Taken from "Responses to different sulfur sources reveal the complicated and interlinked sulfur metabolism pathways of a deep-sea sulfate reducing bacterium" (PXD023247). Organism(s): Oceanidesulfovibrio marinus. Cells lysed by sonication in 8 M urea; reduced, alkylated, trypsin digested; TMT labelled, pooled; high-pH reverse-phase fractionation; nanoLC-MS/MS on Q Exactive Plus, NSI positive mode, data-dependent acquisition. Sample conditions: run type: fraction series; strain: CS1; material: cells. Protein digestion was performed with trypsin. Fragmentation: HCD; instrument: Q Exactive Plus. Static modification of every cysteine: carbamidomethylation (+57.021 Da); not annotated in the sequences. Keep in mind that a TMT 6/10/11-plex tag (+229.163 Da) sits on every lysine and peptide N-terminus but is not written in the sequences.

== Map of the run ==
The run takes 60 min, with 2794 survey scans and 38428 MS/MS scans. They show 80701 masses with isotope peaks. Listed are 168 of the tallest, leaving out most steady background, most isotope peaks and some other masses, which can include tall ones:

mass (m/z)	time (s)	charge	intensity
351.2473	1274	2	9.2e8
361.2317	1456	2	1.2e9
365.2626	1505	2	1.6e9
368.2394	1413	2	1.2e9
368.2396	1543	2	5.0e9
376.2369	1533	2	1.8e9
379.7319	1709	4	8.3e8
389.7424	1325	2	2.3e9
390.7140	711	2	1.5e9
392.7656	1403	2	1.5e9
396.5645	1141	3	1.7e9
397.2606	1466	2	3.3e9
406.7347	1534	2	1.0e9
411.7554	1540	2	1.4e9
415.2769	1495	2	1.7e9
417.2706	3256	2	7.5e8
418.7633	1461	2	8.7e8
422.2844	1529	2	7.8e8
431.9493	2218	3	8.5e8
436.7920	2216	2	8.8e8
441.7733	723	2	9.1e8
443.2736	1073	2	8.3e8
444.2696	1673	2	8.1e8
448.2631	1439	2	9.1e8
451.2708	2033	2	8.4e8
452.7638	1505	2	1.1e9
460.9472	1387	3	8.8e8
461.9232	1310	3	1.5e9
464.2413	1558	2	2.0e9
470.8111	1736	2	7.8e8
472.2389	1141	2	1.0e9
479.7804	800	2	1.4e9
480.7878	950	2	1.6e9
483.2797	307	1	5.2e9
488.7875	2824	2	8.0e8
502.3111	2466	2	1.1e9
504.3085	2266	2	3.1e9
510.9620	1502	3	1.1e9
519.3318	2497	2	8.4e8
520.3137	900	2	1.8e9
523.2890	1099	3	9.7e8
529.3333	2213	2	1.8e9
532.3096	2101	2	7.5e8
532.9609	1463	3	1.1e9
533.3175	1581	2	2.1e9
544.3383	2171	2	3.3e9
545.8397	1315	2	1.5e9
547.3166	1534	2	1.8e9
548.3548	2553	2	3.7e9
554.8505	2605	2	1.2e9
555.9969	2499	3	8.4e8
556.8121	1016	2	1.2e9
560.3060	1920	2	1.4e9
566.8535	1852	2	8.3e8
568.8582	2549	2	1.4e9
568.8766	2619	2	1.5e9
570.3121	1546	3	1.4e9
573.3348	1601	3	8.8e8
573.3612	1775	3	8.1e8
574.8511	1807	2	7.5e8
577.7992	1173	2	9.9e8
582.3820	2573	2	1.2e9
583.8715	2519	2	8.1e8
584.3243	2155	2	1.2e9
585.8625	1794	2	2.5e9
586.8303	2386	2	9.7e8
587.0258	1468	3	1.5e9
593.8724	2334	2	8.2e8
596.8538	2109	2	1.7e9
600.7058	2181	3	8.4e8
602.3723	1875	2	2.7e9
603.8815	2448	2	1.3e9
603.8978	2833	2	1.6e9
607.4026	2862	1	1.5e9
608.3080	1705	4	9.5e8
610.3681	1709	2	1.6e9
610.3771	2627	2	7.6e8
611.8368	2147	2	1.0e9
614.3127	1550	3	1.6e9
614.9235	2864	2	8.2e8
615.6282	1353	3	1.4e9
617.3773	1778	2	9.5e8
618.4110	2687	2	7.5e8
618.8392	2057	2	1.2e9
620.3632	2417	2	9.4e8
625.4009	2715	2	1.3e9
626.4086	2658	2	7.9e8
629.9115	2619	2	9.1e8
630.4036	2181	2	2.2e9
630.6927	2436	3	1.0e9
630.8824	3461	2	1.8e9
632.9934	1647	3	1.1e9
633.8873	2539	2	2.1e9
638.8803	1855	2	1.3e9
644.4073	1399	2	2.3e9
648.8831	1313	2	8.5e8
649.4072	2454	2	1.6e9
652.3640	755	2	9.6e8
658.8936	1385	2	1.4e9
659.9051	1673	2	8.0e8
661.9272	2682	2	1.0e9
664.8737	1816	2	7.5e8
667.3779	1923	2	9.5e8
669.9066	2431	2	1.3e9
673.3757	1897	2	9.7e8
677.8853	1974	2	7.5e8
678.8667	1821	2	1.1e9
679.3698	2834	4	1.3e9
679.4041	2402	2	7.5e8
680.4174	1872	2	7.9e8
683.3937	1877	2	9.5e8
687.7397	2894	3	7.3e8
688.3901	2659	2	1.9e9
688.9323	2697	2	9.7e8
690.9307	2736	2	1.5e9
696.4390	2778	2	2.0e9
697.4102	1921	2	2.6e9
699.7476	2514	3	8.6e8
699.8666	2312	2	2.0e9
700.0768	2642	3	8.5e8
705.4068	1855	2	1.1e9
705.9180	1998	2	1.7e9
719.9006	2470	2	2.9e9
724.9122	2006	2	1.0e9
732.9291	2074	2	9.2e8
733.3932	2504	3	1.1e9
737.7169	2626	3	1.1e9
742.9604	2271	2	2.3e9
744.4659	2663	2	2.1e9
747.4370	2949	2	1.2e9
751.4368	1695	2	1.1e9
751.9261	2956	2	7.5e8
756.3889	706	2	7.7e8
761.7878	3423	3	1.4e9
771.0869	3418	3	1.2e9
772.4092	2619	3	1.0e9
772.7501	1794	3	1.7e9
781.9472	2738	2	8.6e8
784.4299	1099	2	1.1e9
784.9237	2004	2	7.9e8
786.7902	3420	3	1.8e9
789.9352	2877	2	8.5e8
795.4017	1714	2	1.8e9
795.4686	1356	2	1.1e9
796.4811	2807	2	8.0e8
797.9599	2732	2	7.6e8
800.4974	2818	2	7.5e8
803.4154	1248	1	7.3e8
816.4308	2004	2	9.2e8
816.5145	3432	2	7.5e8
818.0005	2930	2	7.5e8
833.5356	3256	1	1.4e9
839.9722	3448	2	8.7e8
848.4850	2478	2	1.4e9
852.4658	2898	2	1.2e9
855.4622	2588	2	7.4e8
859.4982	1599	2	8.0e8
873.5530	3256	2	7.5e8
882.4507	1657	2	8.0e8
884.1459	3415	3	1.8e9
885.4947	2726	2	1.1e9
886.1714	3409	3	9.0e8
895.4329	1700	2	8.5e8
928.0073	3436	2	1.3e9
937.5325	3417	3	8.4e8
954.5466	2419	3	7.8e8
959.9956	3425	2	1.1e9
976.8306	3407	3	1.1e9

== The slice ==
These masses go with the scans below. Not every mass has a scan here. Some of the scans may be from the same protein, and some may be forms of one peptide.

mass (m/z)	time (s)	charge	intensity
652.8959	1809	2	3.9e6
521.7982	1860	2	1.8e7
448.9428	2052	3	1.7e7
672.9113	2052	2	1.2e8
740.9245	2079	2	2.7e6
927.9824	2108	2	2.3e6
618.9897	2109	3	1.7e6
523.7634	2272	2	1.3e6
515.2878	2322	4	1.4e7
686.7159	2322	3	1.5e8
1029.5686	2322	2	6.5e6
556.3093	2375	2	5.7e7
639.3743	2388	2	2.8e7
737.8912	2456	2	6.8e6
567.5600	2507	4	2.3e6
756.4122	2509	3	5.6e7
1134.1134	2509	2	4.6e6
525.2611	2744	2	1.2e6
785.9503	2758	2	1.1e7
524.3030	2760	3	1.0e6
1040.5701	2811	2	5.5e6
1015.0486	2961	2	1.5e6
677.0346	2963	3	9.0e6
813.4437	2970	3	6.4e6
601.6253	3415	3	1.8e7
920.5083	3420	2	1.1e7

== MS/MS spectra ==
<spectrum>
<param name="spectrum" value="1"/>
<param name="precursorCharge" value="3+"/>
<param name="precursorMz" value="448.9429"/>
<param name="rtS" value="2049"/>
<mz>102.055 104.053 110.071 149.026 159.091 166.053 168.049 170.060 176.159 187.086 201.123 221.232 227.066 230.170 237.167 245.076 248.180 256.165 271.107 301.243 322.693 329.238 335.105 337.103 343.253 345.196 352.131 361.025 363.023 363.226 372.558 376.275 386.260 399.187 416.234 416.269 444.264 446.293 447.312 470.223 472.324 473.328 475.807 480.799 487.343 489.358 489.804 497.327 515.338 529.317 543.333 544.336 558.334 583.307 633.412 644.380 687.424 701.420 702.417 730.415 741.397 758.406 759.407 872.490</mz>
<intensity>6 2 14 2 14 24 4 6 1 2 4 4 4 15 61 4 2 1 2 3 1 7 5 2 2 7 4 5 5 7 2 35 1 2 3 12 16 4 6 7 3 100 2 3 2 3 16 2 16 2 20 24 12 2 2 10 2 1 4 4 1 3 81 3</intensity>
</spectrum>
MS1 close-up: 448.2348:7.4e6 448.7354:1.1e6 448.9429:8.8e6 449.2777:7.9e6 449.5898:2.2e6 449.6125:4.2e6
Candidate peptides: {"VSVEDIPK": "secure"}
From: Outer membrane protein assembly factor BamA (bamA, A0A6P1ZCM2)
Fragment matches: 102.055 (immonium E); 227.066 (int. ED-H2O); 230.170 (tag ion); 237.167 (y2++); 245.076 (int. ED); 301.243 (a1); 329.238 (b1); 376.275 (y1); 416.269 (b2); 473.328 (y2); 487.343 (a3); 497.327 (b3-H2O); 515.338 (b3); 644.380 (b4); 741.397 (b5-H2O); 759.407 (b5); 872.490 (b6)

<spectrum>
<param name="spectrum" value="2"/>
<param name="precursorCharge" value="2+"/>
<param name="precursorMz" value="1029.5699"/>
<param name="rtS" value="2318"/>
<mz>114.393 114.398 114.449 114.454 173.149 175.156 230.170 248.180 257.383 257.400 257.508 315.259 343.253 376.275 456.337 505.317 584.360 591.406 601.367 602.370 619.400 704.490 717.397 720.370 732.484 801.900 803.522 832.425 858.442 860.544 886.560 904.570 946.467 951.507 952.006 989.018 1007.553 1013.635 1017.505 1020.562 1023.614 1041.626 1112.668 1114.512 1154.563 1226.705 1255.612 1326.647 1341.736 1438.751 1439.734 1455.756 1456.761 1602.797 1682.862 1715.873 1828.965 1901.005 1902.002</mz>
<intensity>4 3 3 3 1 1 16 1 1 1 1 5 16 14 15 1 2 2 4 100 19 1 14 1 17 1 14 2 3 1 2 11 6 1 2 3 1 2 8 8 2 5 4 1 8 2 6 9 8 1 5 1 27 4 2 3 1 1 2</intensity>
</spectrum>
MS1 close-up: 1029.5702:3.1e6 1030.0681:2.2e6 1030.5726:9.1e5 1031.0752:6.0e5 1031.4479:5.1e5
Candidate peptides: {"ILYIATHANDDPEK": "secure"}
From: Multidrug transporter (DQK91_16395, A0A6P1ZCX5)
Fragment matches: 230.170 (tag ion); 315.259 (a1); 343.253 (b1); 376.275 (y1); 456.337 (b2); 505.317 (y2); 584.360 (y3-H2O); 591.406 (a3); 602.370 (y3); 619.400 (b3); 704.490 (a4); 717.397 (y4); 720.370 (y11++); 732.484 (b4); 801.900 (y12++); 803.522 (b5); 832.425 (y5); 858.442 (y13++); 886.560 (b6-H2O); 904.570 (b6); 946.467 (y6); 1013.635 (a7); 1017.505 (y7); 1020.562 (p-H2O++); 1023.614 (b7-H2O); 1041.626 (b7); 1112.668 (b8); 1154.563 (y8); 1226.705 (b9); 1255.612 (y9); 1326.647 (y10); 1341.736 (b10); 1438.751 (b11-H2O); 1439.734 (y11); 1456.761 (b11); 1602.797 (y12); 1682.862 (b13); 1715.873 (y13)

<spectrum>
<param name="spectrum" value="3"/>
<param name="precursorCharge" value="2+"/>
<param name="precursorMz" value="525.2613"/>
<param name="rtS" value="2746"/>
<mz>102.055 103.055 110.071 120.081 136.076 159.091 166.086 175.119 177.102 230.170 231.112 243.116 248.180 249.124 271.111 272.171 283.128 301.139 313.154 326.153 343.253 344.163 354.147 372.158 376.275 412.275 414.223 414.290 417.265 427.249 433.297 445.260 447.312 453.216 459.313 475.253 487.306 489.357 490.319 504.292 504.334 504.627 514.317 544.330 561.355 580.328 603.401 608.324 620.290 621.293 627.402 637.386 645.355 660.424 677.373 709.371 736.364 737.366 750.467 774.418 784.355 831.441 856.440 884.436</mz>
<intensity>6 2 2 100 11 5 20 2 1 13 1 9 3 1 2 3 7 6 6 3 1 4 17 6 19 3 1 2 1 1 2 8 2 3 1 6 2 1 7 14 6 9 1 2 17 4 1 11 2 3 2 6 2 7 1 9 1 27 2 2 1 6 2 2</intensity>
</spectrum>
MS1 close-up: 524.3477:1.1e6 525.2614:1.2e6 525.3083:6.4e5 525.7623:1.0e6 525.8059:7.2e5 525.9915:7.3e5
Candidate peptides: {"GGTYEFF": "probable"}
From: Outer membrane protein assembly factor BamA (bamA, A0A6P1ZCM2)
Fragment matches: 102.055 (immonium E); 120.081 (immonium F); 136.076 (immonium Y); 166.086 (y1); 230.170 (tag ion); 313.154 (y2); 417.265 (a3); 427.249 (b3-H2O); 445.260 (b3); 580.328 (a4); 608.324 (b4); 709.371 (a5); 737.366 (b5); 856.440 (a6); 884.436 (b6)

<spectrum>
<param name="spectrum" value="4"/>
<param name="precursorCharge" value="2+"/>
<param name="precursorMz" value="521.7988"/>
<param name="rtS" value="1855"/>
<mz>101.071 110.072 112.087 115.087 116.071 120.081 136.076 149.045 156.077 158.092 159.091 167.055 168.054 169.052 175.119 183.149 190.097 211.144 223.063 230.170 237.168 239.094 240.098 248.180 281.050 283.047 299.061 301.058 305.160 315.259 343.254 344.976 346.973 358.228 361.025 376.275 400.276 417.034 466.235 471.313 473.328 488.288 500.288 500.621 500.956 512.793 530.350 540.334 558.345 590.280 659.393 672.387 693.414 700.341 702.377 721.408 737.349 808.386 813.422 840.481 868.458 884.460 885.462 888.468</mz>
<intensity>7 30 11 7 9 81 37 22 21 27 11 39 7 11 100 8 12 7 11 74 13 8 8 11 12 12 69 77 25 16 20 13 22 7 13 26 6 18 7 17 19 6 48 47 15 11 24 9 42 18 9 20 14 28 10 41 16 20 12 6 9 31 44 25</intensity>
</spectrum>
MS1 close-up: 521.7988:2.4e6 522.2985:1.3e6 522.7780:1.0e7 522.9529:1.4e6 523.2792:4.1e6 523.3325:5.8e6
Candidate peptides: {"LGASYFR": "secure"}
From: Glucan biosynthesis protein D (E8L03_05290, A0ABX6NCQ1)
Fragment matches: 112.087 (immonium R-NH3); 120.081 (immonium F); 136.076 (immonium Y); 158.092 (y1-NH3); 175.119 (y1); 230.170 (tag ion); 305.160 (y2-NH3); 315.259 (a1); 343.254 (b1); 400.276 (b2); 471.313 (b3); 512.793 (p-H2O++); 530.350 (a4); 540.334 (b4-H2O); 558.345 (b4); 693.414 (a5); 700.341 (y6); 721.408 (b5)

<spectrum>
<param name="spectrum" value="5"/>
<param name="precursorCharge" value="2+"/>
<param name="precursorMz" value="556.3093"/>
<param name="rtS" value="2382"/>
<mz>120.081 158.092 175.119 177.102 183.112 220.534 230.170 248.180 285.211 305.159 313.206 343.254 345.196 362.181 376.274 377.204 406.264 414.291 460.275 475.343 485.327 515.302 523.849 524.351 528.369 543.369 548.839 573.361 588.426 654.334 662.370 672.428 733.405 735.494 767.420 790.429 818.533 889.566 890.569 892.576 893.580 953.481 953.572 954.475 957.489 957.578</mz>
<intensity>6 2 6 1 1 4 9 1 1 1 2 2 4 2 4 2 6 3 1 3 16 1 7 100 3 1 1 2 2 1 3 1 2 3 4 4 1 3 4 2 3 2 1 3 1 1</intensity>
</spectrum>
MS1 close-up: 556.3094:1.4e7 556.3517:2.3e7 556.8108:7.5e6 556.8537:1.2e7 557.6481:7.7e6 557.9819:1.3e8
Candidate peptides: {"DLGFAGFR": "secure"}
From: Glucan biosynthesis protein D (E8L03_05290, A0ABX6NCQ1)
Fragment matches: 120.081 (immonium F); 158.092 (y1-NH3); 175.119 (y1); 230.170 (tag ion); 305.159 (y2-NH3); 345.196 (b1); 362.181 (y3-NH3); 515.302 (b3); 654.334 (y6); 662.370 (b4); 733.405 (b5); 767.420 (y7); 790.429 (b6)

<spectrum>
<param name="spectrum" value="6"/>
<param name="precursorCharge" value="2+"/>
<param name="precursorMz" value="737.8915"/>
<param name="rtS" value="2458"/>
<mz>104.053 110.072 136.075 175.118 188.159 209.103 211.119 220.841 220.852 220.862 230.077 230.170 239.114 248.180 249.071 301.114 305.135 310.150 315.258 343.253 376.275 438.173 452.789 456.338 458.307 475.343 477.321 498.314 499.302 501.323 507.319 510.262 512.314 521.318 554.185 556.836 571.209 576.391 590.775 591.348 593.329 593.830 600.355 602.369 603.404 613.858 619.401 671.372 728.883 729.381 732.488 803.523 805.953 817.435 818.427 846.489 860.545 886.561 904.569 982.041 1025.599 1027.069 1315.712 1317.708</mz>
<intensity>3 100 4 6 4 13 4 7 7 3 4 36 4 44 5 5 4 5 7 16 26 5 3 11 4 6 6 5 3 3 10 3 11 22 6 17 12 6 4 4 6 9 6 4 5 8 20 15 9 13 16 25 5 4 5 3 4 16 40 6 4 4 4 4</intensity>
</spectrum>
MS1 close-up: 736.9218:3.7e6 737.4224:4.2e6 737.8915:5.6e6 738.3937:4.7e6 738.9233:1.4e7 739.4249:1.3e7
Relative to scan 2, this peptide measures about 583.36 Da lighter. Recurring here: scan 2's b1, b2, b3, b4, b5 and b6. Moved by the same mass: that scan's y5 to 249.071 (y2 here), y8 to 571.209 (y5 here).
Candidate peptides: {"ILYIATHANDD": "secure"}
From: Multidrug transporter (DQK91_16395, A0A6P1ZCX5)
Fragment matches: 110.072 (immonium H); 136.075 (immonium Y); 209.103 (int. HA); 211.119 (int. TH-CO); 230.077 (int. ND); 230.170 (tag ion); 239.114 (int. TH); 249.071 (y2); 301.114 (int. AND); 310.150 (int. ATH); 315.258 (a1); 343.253 (b1); 438.173 (int. HAND); 456.338 (b2); 512.314 (b7-H2O++); 521.318 (b7++); 554.185 (y5-NH3); 556.836 (b8++); 571.209 (y5); 613.858 (b9++); 619.401 (b3); 671.372 (b10++); 728.883 (p-H2O++); 729.381 (p-NH3++); 732.488 (b4); 803.523 (b5); 886.561 (b6-H2O); 904.569 (b6)

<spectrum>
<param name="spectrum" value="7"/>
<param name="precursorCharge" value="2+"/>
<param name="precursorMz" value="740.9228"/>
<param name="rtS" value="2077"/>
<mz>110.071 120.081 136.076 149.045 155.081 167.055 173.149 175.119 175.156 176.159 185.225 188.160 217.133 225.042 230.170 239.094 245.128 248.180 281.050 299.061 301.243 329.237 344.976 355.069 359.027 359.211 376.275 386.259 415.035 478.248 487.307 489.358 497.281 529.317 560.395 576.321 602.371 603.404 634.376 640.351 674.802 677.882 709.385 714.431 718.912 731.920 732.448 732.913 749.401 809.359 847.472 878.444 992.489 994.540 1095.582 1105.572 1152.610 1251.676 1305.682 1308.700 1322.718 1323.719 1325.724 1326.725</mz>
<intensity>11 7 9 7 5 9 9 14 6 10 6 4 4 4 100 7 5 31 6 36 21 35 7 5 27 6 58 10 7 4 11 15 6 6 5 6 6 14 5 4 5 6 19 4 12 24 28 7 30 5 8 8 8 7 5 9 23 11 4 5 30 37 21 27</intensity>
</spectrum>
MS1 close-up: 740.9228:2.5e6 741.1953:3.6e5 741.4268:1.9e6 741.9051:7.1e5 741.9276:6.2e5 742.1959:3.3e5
Candidate peptides: {"VGTFDENLK": "secure"}
From: Glycosyltransferase (E8L03_01200, A0ABX6NAL0)
Fragment matches: 120.081 (immonium F); 230.170 (tag ion); 301.243 (a1); 329.237 (b1); 376.275 (y1); 386.259 (b2); 487.307 (b3); 489.358 (y2); 603.404 (y3); 634.376 (b4); 714.431 (y4-H2O); 731.920 (p-H2O++); 732.448 (y4); 749.401 (b5); 847.472 (y5); 878.444 (b6); 992.489 (b7); 994.540 (y6); 1095.582 (y7); 1105.572 (b8); 1152.610 (y8)

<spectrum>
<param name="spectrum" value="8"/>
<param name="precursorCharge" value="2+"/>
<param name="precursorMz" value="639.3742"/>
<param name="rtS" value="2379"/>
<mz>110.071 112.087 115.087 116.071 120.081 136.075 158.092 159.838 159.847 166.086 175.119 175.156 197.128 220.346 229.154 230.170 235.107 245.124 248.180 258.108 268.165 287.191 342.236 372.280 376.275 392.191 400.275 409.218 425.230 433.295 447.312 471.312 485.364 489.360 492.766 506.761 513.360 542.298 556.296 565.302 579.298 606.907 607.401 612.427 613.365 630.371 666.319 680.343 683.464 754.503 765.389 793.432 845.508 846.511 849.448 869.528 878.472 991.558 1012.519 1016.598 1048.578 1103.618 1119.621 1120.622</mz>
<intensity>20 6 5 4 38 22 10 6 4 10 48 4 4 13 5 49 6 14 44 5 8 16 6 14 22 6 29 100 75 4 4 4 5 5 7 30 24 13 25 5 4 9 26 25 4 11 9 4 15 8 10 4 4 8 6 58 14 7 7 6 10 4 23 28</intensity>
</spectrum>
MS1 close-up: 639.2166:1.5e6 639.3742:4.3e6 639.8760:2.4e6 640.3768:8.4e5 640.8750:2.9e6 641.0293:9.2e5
Candidate peptides: {"GIIVAADFSR": "secure"}
From: DUF91 domain-containing protein (DQK91_15090, A0A6P1ZDR4)
Fragment matches: 112.087 (immonium R-NH3); 120.081 (immonium F); 158.092 (y1-NH3); 175.119 (y1); 230.170 (tag ion); 235.107 (int. FS); 245.124 (y2-NH3); 258.108 (int. AAD); 287.191 (b1); 372.280 (a2); 392.191 (y3-NH3); 400.275 (b2); 409.218 (y3); 485.364 (a3); 513.360 (b3); 612.427 (b4); 630.371 (p-H2O++); 666.319 (y6); 683.464 (b5); 754.503 (b6); 765.389 (y7); 869.528 (b7); 878.472 (y8); 991.558 (y9); 1016.598 (b8); 1103.618 (b9)

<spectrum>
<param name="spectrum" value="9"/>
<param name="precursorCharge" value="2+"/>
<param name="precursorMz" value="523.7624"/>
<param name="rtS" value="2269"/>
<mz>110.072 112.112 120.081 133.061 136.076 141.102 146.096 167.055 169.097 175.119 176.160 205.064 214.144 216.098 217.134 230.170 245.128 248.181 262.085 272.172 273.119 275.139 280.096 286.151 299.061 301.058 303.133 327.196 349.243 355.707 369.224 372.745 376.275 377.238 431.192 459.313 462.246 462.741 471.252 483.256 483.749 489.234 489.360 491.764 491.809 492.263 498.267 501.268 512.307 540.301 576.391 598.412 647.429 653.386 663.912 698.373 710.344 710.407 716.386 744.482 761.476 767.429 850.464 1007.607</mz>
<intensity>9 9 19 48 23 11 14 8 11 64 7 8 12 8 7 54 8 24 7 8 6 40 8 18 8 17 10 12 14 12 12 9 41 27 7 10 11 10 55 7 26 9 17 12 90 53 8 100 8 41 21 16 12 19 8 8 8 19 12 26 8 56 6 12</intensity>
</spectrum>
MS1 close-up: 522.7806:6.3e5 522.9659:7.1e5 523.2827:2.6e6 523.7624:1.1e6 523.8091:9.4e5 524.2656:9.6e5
Candidate peptides: {"FYLGGM[Oxidation]N": "secure"}
From: Outer membrane protein assembly factor BamA (bamA, A0A6P1ZCM2)
Fragment matches: 120.081 (immonium F); 133.061 (y1); 136.076 (immonium Y); 216.098 (y2-CH4SO); 230.170 (tag ion); 262.085 (y2-H2O); 273.119 (y3-CH4SO); 280.096 (y2); 349.243 (a1); 377.238 (b1); 491.764 (p-CH4SO++); 512.307 (a2); 540.301 (b2); 653.386 (b3); 710.407 (b4); 767.429 (b5); 850.464 (b6-CH4SO)

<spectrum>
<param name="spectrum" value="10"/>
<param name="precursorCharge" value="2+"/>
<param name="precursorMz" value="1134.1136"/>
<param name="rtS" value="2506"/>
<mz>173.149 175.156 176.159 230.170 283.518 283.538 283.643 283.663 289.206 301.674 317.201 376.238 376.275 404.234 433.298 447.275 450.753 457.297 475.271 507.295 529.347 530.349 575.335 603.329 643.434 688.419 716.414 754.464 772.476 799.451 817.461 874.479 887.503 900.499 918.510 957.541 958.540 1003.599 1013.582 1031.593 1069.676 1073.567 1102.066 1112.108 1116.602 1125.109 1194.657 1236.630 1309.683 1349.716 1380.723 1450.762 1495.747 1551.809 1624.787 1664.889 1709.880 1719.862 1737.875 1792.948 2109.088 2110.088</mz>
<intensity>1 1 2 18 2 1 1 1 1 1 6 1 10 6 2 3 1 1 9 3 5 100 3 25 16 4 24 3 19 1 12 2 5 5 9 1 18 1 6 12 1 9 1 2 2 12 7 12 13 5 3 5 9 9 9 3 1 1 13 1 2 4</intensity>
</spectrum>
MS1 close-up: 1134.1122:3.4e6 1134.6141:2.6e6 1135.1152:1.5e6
Candidate peptides: {"SSAQITTLYDADELPGK": "secure"}
From: tRNA-binding protein (E8L03_03975, A0ABX6NC06)
Fragment matches: 230.170 (tag ion); 289.206 (a1); 317.201 (b1); 376.238 (a2); 376.275 (y1); 404.234 (b2); 433.298 (y2); 447.275 (a3); 475.271 (b3); 530.349 (y3); 575.335 (a4); 603.329 (b4); 643.434 (y4); 688.419 (a5); 716.414 (b5); 754.464 (y5-H2O); 772.476 (y5); 799.451 (b6-H2O); 817.461 (b6); 887.503 (y6); 900.499 (b7-H2O); 918.510 (b7); 958.540 (y7); 1003.599 (a8); 1013.582 (b8-H2O); 1031.593 (b8); 1073.567 (y8); 1125.109 (p-H2O++); 1194.657 (b9); 1236.630 (y9); 1309.683 (b10); 1349.716 (y10); 1380.723 (b11); 1450.762 (y11); 1495.747 (b12); 1551.809 (y12); 1624.787 (b13); 1664.889 (y13); 1709.880 (a14); 1719.862 (b14-H2O); 1737.875 (b14); 1792.948 (y14)

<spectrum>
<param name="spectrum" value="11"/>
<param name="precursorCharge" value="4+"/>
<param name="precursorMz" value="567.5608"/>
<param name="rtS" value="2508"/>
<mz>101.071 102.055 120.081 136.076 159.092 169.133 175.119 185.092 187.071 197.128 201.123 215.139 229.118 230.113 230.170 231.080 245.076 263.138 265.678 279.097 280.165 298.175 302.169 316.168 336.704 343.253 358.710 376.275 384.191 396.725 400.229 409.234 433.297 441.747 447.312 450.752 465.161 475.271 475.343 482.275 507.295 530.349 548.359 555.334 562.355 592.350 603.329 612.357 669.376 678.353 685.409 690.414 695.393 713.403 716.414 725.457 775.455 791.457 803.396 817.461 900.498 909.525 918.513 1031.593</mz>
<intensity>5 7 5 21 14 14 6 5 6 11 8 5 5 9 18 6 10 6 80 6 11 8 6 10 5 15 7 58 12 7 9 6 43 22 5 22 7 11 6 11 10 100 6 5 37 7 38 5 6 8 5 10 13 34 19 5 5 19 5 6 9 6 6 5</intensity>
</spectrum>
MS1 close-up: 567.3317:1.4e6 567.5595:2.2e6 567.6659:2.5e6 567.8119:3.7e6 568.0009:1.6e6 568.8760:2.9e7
Same neutral mass as scan 10, at another charge and at about the same time. The peaks in common include that scan's b4, b5, b6, b7, b8, y1, y2 and y3.
Candidate peptides: {"SSAQITTLYDADELPGK": "secure"}
From: tRNA-binding protein (E8L03_03975, A0ABX6NC06)
Fragment matches: 101.071 (immonium Q); 102.055 (immonium E); 136.076 (immonium Y); 187.071 (int. DA); 197.128 (int. IT-H2O); 215.139 (int. IT); 230.170 (tag ion); 245.076 (int. DE); 265.678 (y3++); 279.097 (int. YD); 376.275 (y1); 433.297 (y2); 465.161 (int. YDAD); 475.271 (b3); 530.349 (y3); 603.329 (b4); 716.414 (b5); 817.461 (b6); 900.498 (b7-H2O); 918.513 (b7); 1031.593 (b8)

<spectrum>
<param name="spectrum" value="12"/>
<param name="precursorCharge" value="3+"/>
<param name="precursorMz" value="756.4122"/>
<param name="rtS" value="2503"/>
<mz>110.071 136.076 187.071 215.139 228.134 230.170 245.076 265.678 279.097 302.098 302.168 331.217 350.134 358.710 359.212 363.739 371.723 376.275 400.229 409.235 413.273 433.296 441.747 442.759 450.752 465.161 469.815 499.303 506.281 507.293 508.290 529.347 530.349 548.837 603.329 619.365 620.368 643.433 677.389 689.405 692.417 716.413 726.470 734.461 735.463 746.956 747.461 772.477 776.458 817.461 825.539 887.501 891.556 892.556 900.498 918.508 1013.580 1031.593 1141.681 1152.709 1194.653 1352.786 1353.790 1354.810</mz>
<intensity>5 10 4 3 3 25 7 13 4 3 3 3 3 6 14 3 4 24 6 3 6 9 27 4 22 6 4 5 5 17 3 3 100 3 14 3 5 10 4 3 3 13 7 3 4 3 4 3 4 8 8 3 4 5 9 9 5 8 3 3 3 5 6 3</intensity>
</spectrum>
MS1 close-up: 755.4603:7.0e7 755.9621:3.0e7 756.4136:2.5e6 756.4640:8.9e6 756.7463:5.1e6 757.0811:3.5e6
The same neutral mass as scan 11, at another charge and at about the same time. Recurring here: scan 11's b5, b6, b7, b8, y1, y2, y3 and y3++.
Candidate peptides: {"SSAQITTLYDADELPGK": "secure"}
From: tRNA-binding protein (E8L03_03975, A0ABX6NC06)
Fragment matches: 136.076 (immonium Y); 187.071 (int. DA); 215.139 (int. IT); 230.170 (tag ion); 245.076 (int. DE); 265.678 (y3++); 279.097 (int. YD); 302.098 (int. DAD); 350.134 (int. YDA); 376.275 (y1); 433.296 (y2); 465.161 (int. YDAD); 530.349 (y3); 603.329 (b4); 643.433 (y4); 716.413 (b5); 772.477 (y5); 817.461 (b6); 887.501 (y6); 900.498 (b7-H2O); 918.508 (b7); 1013.580 (b8-H2O); 1031.593 (b8); 1194.653 (b9)

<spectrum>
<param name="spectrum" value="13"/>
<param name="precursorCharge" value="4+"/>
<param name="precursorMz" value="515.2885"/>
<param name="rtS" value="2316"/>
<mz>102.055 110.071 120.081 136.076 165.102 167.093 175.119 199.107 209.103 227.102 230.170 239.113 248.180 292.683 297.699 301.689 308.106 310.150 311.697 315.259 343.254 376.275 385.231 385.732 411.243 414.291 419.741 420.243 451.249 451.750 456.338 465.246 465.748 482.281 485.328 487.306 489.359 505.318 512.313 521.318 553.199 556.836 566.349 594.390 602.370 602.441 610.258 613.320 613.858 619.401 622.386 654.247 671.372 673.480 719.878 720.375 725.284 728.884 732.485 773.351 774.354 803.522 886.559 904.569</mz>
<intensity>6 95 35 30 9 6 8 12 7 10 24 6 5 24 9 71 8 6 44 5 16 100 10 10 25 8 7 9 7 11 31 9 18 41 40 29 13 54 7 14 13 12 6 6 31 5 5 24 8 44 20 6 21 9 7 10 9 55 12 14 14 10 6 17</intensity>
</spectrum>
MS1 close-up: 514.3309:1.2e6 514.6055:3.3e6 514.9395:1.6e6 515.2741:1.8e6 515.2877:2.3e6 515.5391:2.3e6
Same neutral mass as scan 2, at another charge and at about the same time. Recurring here: that scan's b3, b4, b5, b6, y1, y2, y3 and y11++.
Candidate peptides: {"ILYIATHANDDPEK": "secure"}
From: Multidrug transporter (DQK91_16395, A0A6P1ZCX5)
Fragment matches: 102.055 (immonium E); 110.071 (immonium H); 136.076 (immonium Y); 199.107 (int. PE-CO); 209.103 (int. HA); 227.102 (int. PE); 230.170 (tag ion); 239.113 (int. TH); 292.683 (y3-H2O++); 301.689 (y3++); 310.150 (int. ATH); 315.259 (a1); 343.254 (b1); 376.275 (y1); 456.338 (b2); 487.306 (y2-H2O); 505.318 (y2); 512.313 (b7-H2O++); 521.318 (b7++); 556.836 (b8++); 602.370 (y3); 613.858 (b9++); 619.401 (b3); 671.372 (b10++); 719.878 (b11-H2O++); 720.375 (y11++); 728.884 (b11++); 732.485 (b4); 803.522 (b5); 886.559 (b6-H2O); 904.569 (b6)

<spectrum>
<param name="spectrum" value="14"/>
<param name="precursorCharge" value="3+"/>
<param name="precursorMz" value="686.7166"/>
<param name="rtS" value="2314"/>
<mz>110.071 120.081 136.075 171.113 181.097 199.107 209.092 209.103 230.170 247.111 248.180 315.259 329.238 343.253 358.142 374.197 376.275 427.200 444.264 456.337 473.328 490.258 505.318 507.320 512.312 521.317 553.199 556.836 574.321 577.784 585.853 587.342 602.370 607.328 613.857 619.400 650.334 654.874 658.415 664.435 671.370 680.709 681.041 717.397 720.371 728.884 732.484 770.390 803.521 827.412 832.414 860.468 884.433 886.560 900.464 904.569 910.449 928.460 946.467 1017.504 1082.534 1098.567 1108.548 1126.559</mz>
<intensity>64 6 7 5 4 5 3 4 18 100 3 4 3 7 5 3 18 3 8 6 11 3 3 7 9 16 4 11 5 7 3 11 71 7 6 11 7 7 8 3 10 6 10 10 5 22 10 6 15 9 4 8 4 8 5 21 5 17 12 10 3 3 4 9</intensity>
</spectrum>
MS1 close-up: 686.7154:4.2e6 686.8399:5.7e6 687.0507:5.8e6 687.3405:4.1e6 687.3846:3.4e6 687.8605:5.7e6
Same neutral mass as scan 2, in a different charge state and at about the same time. Shared peaks include scan 2's b6, y1, y2, y3, y4, y6, y7 and y11++.
Candidate peptides: {"ILYIATHANDDPEK": "secure"}
From: Multidrug transporter (DQK91_16395, A0A6P1ZCX5)
Fragment matches: 110.071 (immonium H); 136.075 (immonium Y); 209.103 (int. HA); 230.170 (tag ion); 315.259 (a1); 343.253 (b1); 376.275 (y1); 456.337 (b2); 505.318 (y2); 512.312 (b7-H2O++); 521.317 (b7++); 556.836 (b8++); 577.784 (y8++); 602.370 (y3); 613.857 (b9++); 619.400 (b3); 671.370 (b10++); 680.709 (p-H2O+++); 681.041 (p-NH3+++); 717.397 (y4); 720.371 (y11++); 728.884 (b11++); 732.484 (b4); 803.521 (b5); 886.560 (b6-H2O); 904.569 (b6); 928.460 (y6-H2O); 946.467 (y6); 1017.504 (y7)

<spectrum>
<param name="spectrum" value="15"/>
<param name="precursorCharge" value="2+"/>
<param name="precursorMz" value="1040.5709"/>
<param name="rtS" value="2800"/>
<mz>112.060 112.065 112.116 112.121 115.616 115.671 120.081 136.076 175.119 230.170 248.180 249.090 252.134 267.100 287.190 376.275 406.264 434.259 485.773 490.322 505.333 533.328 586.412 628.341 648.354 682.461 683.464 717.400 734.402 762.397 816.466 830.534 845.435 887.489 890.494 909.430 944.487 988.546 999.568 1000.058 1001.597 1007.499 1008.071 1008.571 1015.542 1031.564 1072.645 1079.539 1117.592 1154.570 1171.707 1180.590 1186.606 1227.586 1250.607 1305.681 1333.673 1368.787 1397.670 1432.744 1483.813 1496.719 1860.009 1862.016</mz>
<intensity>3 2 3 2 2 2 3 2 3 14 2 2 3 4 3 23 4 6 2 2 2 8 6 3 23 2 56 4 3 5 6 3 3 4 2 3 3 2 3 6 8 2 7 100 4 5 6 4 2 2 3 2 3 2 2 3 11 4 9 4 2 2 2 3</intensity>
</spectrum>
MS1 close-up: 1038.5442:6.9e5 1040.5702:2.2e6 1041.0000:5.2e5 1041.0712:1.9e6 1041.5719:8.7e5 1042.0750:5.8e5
Candidate peptides: {"GFVDNM[Oxidation]VAGGGFPPIK": "secure"}
From: Multidrug transporter (DQK91_16395, A0A6P1ZCX5)
Fragment matches: 120.081 (immonium F); 230.170 (tag ion); 287.190 (b1); 376.275 (y1); 406.264 (a2); 434.259 (b2); 505.333 (a3); 533.328 (b3); 586.412 (y3); 648.354 (b4); 683.464 (y4); 734.402 (a5); 762.397 (b5); 830.534 (y5); 845.435 (b6-CH4SO); 909.430 (b6); 1001.597 (y8); 1008.571 (p-CH4SO++); 1015.542 (b8-CH4SO); 1031.564 (p-H2O++); 1079.539 (b8); 1171.707 (y10); 1186.606 (b11-CH4SO); 1250.607 (b11); 1333.673 (b12-CH4SO); 1368.787 (y12-CH4SO); 1397.670 (b12); 1483.813 (y13-CH4SO)

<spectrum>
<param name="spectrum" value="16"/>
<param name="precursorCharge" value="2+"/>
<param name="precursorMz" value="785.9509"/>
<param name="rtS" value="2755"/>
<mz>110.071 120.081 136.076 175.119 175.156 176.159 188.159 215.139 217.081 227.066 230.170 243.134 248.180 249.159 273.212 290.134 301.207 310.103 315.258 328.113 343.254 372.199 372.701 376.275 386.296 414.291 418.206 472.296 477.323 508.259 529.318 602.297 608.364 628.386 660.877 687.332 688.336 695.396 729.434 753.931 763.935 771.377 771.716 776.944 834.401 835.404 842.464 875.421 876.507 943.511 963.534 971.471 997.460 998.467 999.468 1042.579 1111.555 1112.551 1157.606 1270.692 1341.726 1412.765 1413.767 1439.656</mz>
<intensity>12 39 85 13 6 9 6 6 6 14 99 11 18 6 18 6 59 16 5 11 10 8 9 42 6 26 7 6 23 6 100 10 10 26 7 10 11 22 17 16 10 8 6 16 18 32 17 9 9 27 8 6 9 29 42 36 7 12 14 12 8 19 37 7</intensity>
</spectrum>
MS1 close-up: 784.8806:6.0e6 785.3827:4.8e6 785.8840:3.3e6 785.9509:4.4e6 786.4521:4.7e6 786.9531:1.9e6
Candidate peptides: {"ALDVTFSMTK": "secure"}
From: Outer membrane protein assembly factor BamA (bamA, A0A6P1ZCM2)
Fragment matches: 120.081 (immonium F); 230.170 (tag ion); 273.212 (a1); 301.207 (b1); 376.275 (y1); 386.296 (a2); 414.291 (b2); 477.323 (y2); 529.318 (b3); 608.364 (y3); 628.386 (b4); 695.396 (y4); 729.434 (b5); 776.944 (p-H2O++); 842.464 (y5); 876.507 (b6); 943.511 (y6); 963.534 (b7); 1042.579 (y7); 1157.606 (y8); 1270.692 (y9)

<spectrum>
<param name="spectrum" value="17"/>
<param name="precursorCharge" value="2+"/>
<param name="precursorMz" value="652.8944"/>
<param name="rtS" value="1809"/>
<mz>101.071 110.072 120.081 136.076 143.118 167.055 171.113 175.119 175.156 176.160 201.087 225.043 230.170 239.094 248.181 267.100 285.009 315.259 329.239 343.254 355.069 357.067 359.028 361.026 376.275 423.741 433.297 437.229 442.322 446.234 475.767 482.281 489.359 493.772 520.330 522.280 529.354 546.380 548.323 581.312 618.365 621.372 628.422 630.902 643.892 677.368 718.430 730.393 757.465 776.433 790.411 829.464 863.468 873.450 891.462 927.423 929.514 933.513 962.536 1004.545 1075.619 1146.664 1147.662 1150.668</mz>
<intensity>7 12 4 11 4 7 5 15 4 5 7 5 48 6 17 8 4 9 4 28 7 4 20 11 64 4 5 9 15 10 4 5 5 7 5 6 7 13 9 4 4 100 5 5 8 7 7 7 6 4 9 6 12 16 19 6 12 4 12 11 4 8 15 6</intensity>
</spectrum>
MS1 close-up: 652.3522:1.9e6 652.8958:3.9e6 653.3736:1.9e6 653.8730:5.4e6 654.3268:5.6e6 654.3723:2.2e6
Candidate peptides: {"LVSVEGDK": "secure"}
From: Outer membrane protein assembly factor BamA (bamA, A0A6P1ZCM2)
Fragment matches: 230.170 (tag ion); 315.259 (a1); 343.254 (b1); 376.275 (y1); 442.322 (b2); 529.354 (b3); 548.323 (y3); 628.422 (b4); 643.892 (p-H2O++); 677.368 (y4); 757.465 (b5); 776.433 (y5); 863.468 (y6); 929.514 (b7); 962.536 (y7)

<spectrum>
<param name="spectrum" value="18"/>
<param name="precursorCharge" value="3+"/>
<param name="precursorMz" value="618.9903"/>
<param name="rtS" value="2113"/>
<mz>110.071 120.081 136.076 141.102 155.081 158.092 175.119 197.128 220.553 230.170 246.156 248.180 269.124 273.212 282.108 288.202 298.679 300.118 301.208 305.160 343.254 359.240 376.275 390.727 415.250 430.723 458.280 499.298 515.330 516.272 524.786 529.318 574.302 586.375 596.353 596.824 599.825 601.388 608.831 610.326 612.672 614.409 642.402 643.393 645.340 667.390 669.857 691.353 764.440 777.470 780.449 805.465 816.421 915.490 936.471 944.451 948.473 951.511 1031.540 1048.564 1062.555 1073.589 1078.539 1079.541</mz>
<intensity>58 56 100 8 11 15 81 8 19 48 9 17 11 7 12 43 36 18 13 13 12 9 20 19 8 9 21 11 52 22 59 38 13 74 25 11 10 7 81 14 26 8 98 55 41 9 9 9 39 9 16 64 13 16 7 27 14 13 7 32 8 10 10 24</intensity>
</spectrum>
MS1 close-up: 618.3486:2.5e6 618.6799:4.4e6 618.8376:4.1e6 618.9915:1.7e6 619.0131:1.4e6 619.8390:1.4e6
Candidate peptides: {"SEQAPSDFPAPPGLGR": "secure"}
From: DUF3380 domain-containing protein (DQK91_03925, A0A6P1ZKJ6)
Fragment matches: 120.081 (immonium F); 158.092 (y1-NH3); 175.119 (y1); 230.170 (tag ion); 282.108 (int. PSD-H2O); 298.679 (y6++); 300.118 (int. PSD); 499.298 (y5); 574.302 (b3); 596.353 (y6); 645.340 (b4); 667.390 (y7); 764.440 (y8); 944.451 (b7)
Probable second peptide in the scan: LDALYPGNHQGVIAR/3 at m/z 618.35, with 246.156 (y2); 359.240 (y3); 458.280 (b2); 515.330 (y5); 529.318 (b3); 642.402 (b4); 643.393 (y6); 780.449 (y7); 805.465 (b5); 951.511 (y9); 1048.564 (y10); 1073.589 (b8)

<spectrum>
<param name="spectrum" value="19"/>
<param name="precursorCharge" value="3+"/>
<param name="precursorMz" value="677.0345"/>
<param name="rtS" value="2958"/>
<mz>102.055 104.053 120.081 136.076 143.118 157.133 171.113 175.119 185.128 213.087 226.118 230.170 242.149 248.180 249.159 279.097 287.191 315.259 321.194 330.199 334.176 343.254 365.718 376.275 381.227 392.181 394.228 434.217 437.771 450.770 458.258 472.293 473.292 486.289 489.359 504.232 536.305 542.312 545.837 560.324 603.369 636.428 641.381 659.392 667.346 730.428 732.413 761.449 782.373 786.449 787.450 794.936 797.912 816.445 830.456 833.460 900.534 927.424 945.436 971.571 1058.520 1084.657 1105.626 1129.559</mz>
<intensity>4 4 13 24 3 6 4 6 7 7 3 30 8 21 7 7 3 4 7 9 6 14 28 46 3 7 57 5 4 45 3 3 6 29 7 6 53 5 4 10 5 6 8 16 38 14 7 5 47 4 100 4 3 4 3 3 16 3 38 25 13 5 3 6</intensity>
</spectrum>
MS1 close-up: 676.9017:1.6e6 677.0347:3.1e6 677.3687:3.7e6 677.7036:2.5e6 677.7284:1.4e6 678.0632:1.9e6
Candidate peptides: {"TAASVAGLALYDMCK": "secure"}
From: Cyclic pyranopterin monophosphate synthase (moaC, A0A6P1ZH41)
Fragment matches: 104.053 (immonium M); 136.076 (immonium Y); 143.118 (int. VA-CO); 157.133 (int. LA-CO); 171.113 (int. VA); 185.128 (int. LA); 230.170 (tag ion); 242.149 (int. AGL); 279.097 (int. YD); 334.176 (y3++); 376.275 (y1); 392.181 (int. LYD); 473.292 (b3); 536.305 (y2); 542.312 (b4-H2O); 560.324 (b4); 641.381 (b5-H2O); 659.392 (b5); 667.346 (y3); 730.428 (b6); 782.373 (y4); 787.450 (b7); 900.534 (b8); 927.424 (y5-H2O); 945.436 (y5); 971.571 (b9); 1058.520 (y6); 1084.657 (b10); 1129.559 (y7)

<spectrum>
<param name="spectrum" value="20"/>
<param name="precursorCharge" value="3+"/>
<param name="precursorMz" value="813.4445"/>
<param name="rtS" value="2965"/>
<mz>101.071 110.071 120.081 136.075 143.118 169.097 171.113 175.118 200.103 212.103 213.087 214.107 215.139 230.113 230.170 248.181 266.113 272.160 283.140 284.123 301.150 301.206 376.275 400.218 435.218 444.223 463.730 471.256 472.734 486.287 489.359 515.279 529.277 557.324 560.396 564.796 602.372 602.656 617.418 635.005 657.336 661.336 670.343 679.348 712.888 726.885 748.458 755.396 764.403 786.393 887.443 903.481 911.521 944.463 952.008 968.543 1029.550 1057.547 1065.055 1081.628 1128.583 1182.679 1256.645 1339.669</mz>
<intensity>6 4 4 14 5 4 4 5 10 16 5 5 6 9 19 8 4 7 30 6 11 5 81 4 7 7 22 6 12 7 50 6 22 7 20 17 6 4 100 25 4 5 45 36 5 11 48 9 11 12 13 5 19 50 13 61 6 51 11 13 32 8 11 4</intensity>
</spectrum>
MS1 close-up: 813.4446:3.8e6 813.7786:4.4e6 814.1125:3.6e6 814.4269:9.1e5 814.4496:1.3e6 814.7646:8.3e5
Candidate peptides: {"AGQANDTGIAQTLGYMGALK": "secure"}
From: DUF91 domain-containing protein (DQK91_15090, A0A6P1ZDR4)
Fragment matches: 101.071 (immonium Q); 136.075 (immonium Y); 143.118 (int. GI-CO); 171.113 (int. GI); 200.103 (int. QA); 212.103 (int. QT-H2O); 215.139 (int. TL); 230.113 (int. QT); 230.170 (tag ion); 272.160 (int. TGI); 283.140 (int. AQT-H2O); 301.150 (int. AQT); 301.206 (b1); 376.275 (y1); 400.218 (int. QTLG); 486.287 (b3); 489.359 (y2); 557.324 (b4); 560.396 (y3); 617.418 (y4); 748.458 (y5); 786.393 (b6); 887.443 (b7); 911.521 (y6); 944.463 (b8); 968.543 (y7); 1029.550 (a9); 1057.547 (b9); 1081.628 (y8); 1128.583 (b10); 1182.679 (y9); 1256.645 (b11); 1339.669 (b12-H2O)

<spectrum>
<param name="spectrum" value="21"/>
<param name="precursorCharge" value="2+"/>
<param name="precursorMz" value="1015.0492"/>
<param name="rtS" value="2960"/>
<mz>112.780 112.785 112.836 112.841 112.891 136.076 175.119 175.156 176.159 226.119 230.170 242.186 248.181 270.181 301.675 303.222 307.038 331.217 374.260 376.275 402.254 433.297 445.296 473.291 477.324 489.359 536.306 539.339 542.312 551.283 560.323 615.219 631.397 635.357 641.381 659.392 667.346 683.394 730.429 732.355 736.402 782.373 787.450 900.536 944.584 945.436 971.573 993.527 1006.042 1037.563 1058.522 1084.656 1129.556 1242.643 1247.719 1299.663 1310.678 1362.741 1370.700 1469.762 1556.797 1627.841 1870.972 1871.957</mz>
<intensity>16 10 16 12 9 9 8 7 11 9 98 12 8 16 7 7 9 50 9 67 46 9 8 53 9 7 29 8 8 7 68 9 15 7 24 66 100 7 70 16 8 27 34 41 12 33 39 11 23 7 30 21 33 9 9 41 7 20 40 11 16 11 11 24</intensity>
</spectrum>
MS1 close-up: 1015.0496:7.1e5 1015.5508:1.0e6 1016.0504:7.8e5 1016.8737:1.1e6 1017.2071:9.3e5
The same neutral mass as scan 19, in a different charge state and at about the same time. Shared peaks include that scan's b10, y1, y2, y3, y4, y5, y6 and y7.
Candidate peptides: {"TAASVAGLALYDMCK": "secure"}
From: Cyclic pyranopterin monophosphate synthase (moaC, A0A6P1ZH41)
Fragment matches: 136.076 (immonium Y); 230.170 (tag ion); 303.222 (a1); 331.217 (b1); 374.260 (a2); 376.275 (y1); 402.254 (b2); 445.296 (a3); 473.291 (b3); 536.306 (y2); 542.312 (b4-H2O); 560.323 (b4); 631.397 (a5); 641.381 (b5-H2O); 659.392 (b5); 667.346 (y3); 730.429 (b6); 782.373 (y4); 787.450 (b7); 900.536 (b8); 945.436 (y5); 971.573 (b9); 1006.042 (p-H2O++); 1058.522 (y6); 1084.656 (b10); 1129.556 (y7); 1242.643 (y8); 1247.719 (b11); 1299.663 (y9); 1362.741 (b12); 1370.700 (y10); 1469.762 (y11); 1556.797 (y12); 1627.841 (y13)

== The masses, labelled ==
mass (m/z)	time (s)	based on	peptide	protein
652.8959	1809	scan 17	LVSVEGDK	bamA
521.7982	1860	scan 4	LGASYFR	Glucan biosynthesis protein D (A0ABX6NCQ1)
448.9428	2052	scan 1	VSVEDIPK	bamA
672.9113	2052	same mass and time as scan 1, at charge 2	VSVEDIPK	bamA
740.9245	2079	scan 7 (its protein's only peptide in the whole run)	VGTFDENLK	Glycosyltransferase (A0ABX6NAL0) (rests on one peptide)
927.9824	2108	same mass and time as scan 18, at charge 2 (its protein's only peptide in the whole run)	SEQAPSDFPAPPGLGR	DUF3380 domain-containing protein (A0A6P1ZKJ6) (rests on one peptide)
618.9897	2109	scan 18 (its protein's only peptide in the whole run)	SEQAPSDFPAPPGLGR	DUF3380 domain-containing protein (A0A6P1ZKJ6) (rests on one peptide)
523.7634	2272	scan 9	FYLGGM[Oxidation]N	bamA
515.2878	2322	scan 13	ILYIATHANDDPEK	Multidrug transporter (A0A6P1ZCX5)
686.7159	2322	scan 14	ILYIATHANDDPEK	Multidrug transporter (A0A6P1ZCX5)
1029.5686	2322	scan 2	ILYIATHANDDPEK	Multidrug transporter (A0A6P1ZCX5)
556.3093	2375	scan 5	DLGFAGFR	Glucan biosynthesis protein D (A0ABX6NCQ1)
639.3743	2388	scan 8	GIIVAADFSR	DUF91 domain-containing protein (A0A6P1ZDR4)
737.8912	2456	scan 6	ILYIATHANDD	Multidrug transporter (A0A6P1ZCX5)
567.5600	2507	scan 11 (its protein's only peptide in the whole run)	SSAQITTLYDADELPGK	tRNA-binding protein (A0ABX6NC06) (rests on one peptide)
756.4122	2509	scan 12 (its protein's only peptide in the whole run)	SSAQITTLYDADELPGK	tRNA-binding protein (A0ABX6NC06) (rests on one peptide)
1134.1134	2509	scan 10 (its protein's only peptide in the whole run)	SSAQITTLYDADELPGK	tRNA-binding protein (A0ABX6NC06) (rests on one peptide)
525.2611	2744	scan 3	GGTYEFF	bamA
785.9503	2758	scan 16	ALDVTFSMTK	bamA
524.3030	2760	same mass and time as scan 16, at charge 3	ALDVTFSMTK	bamA
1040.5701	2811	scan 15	GFVDNM[Oxidation]VAGGGFPPIK	Multidrug transporter (A0A6P1ZCX5)
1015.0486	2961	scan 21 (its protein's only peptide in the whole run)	TAASVAGLALYDMCK	moaC (rests on one peptide)
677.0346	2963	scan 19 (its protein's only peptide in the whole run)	TAASVAGLALYDMCK	moaC (rests on one peptide)
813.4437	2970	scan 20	AGQANDTGIAQTLGYMGALK	DUF91 domain-containing protein (A0A6P1ZDR4)
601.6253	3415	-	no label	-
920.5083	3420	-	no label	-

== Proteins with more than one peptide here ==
- Scans 1, 3, 9, 16 and 17: 5 peptides of Outer membrane protein assembly factor BamA (bamA, A0A6P1ZCM2). These scans cover residues 122-129, 216-223, 478-487, 777-783 and 804-810 of its 892 residues.
- Scans 2, 6, 13, 14 and 15: 3 peptides of Multidrug transporter (DQK91_16395, A0A6P1ZCX5). These scans cover residues 8-21 and 54-69 of its 124 residues.
- Scans 4 and 5: 2 peptides of Glucan biosynthesis protein D (E8L03_05290, A0ABX6NCQ1). These scans cover residues 147-154 and 169-175 of its 536 residues.
- Scans 8 and 20: 2 peptides of DUF91 domain-containing protein (DQK91_15090, A0A6P1ZDR4). These scans cover residues 120-139 and 148-157 of its 185 residues.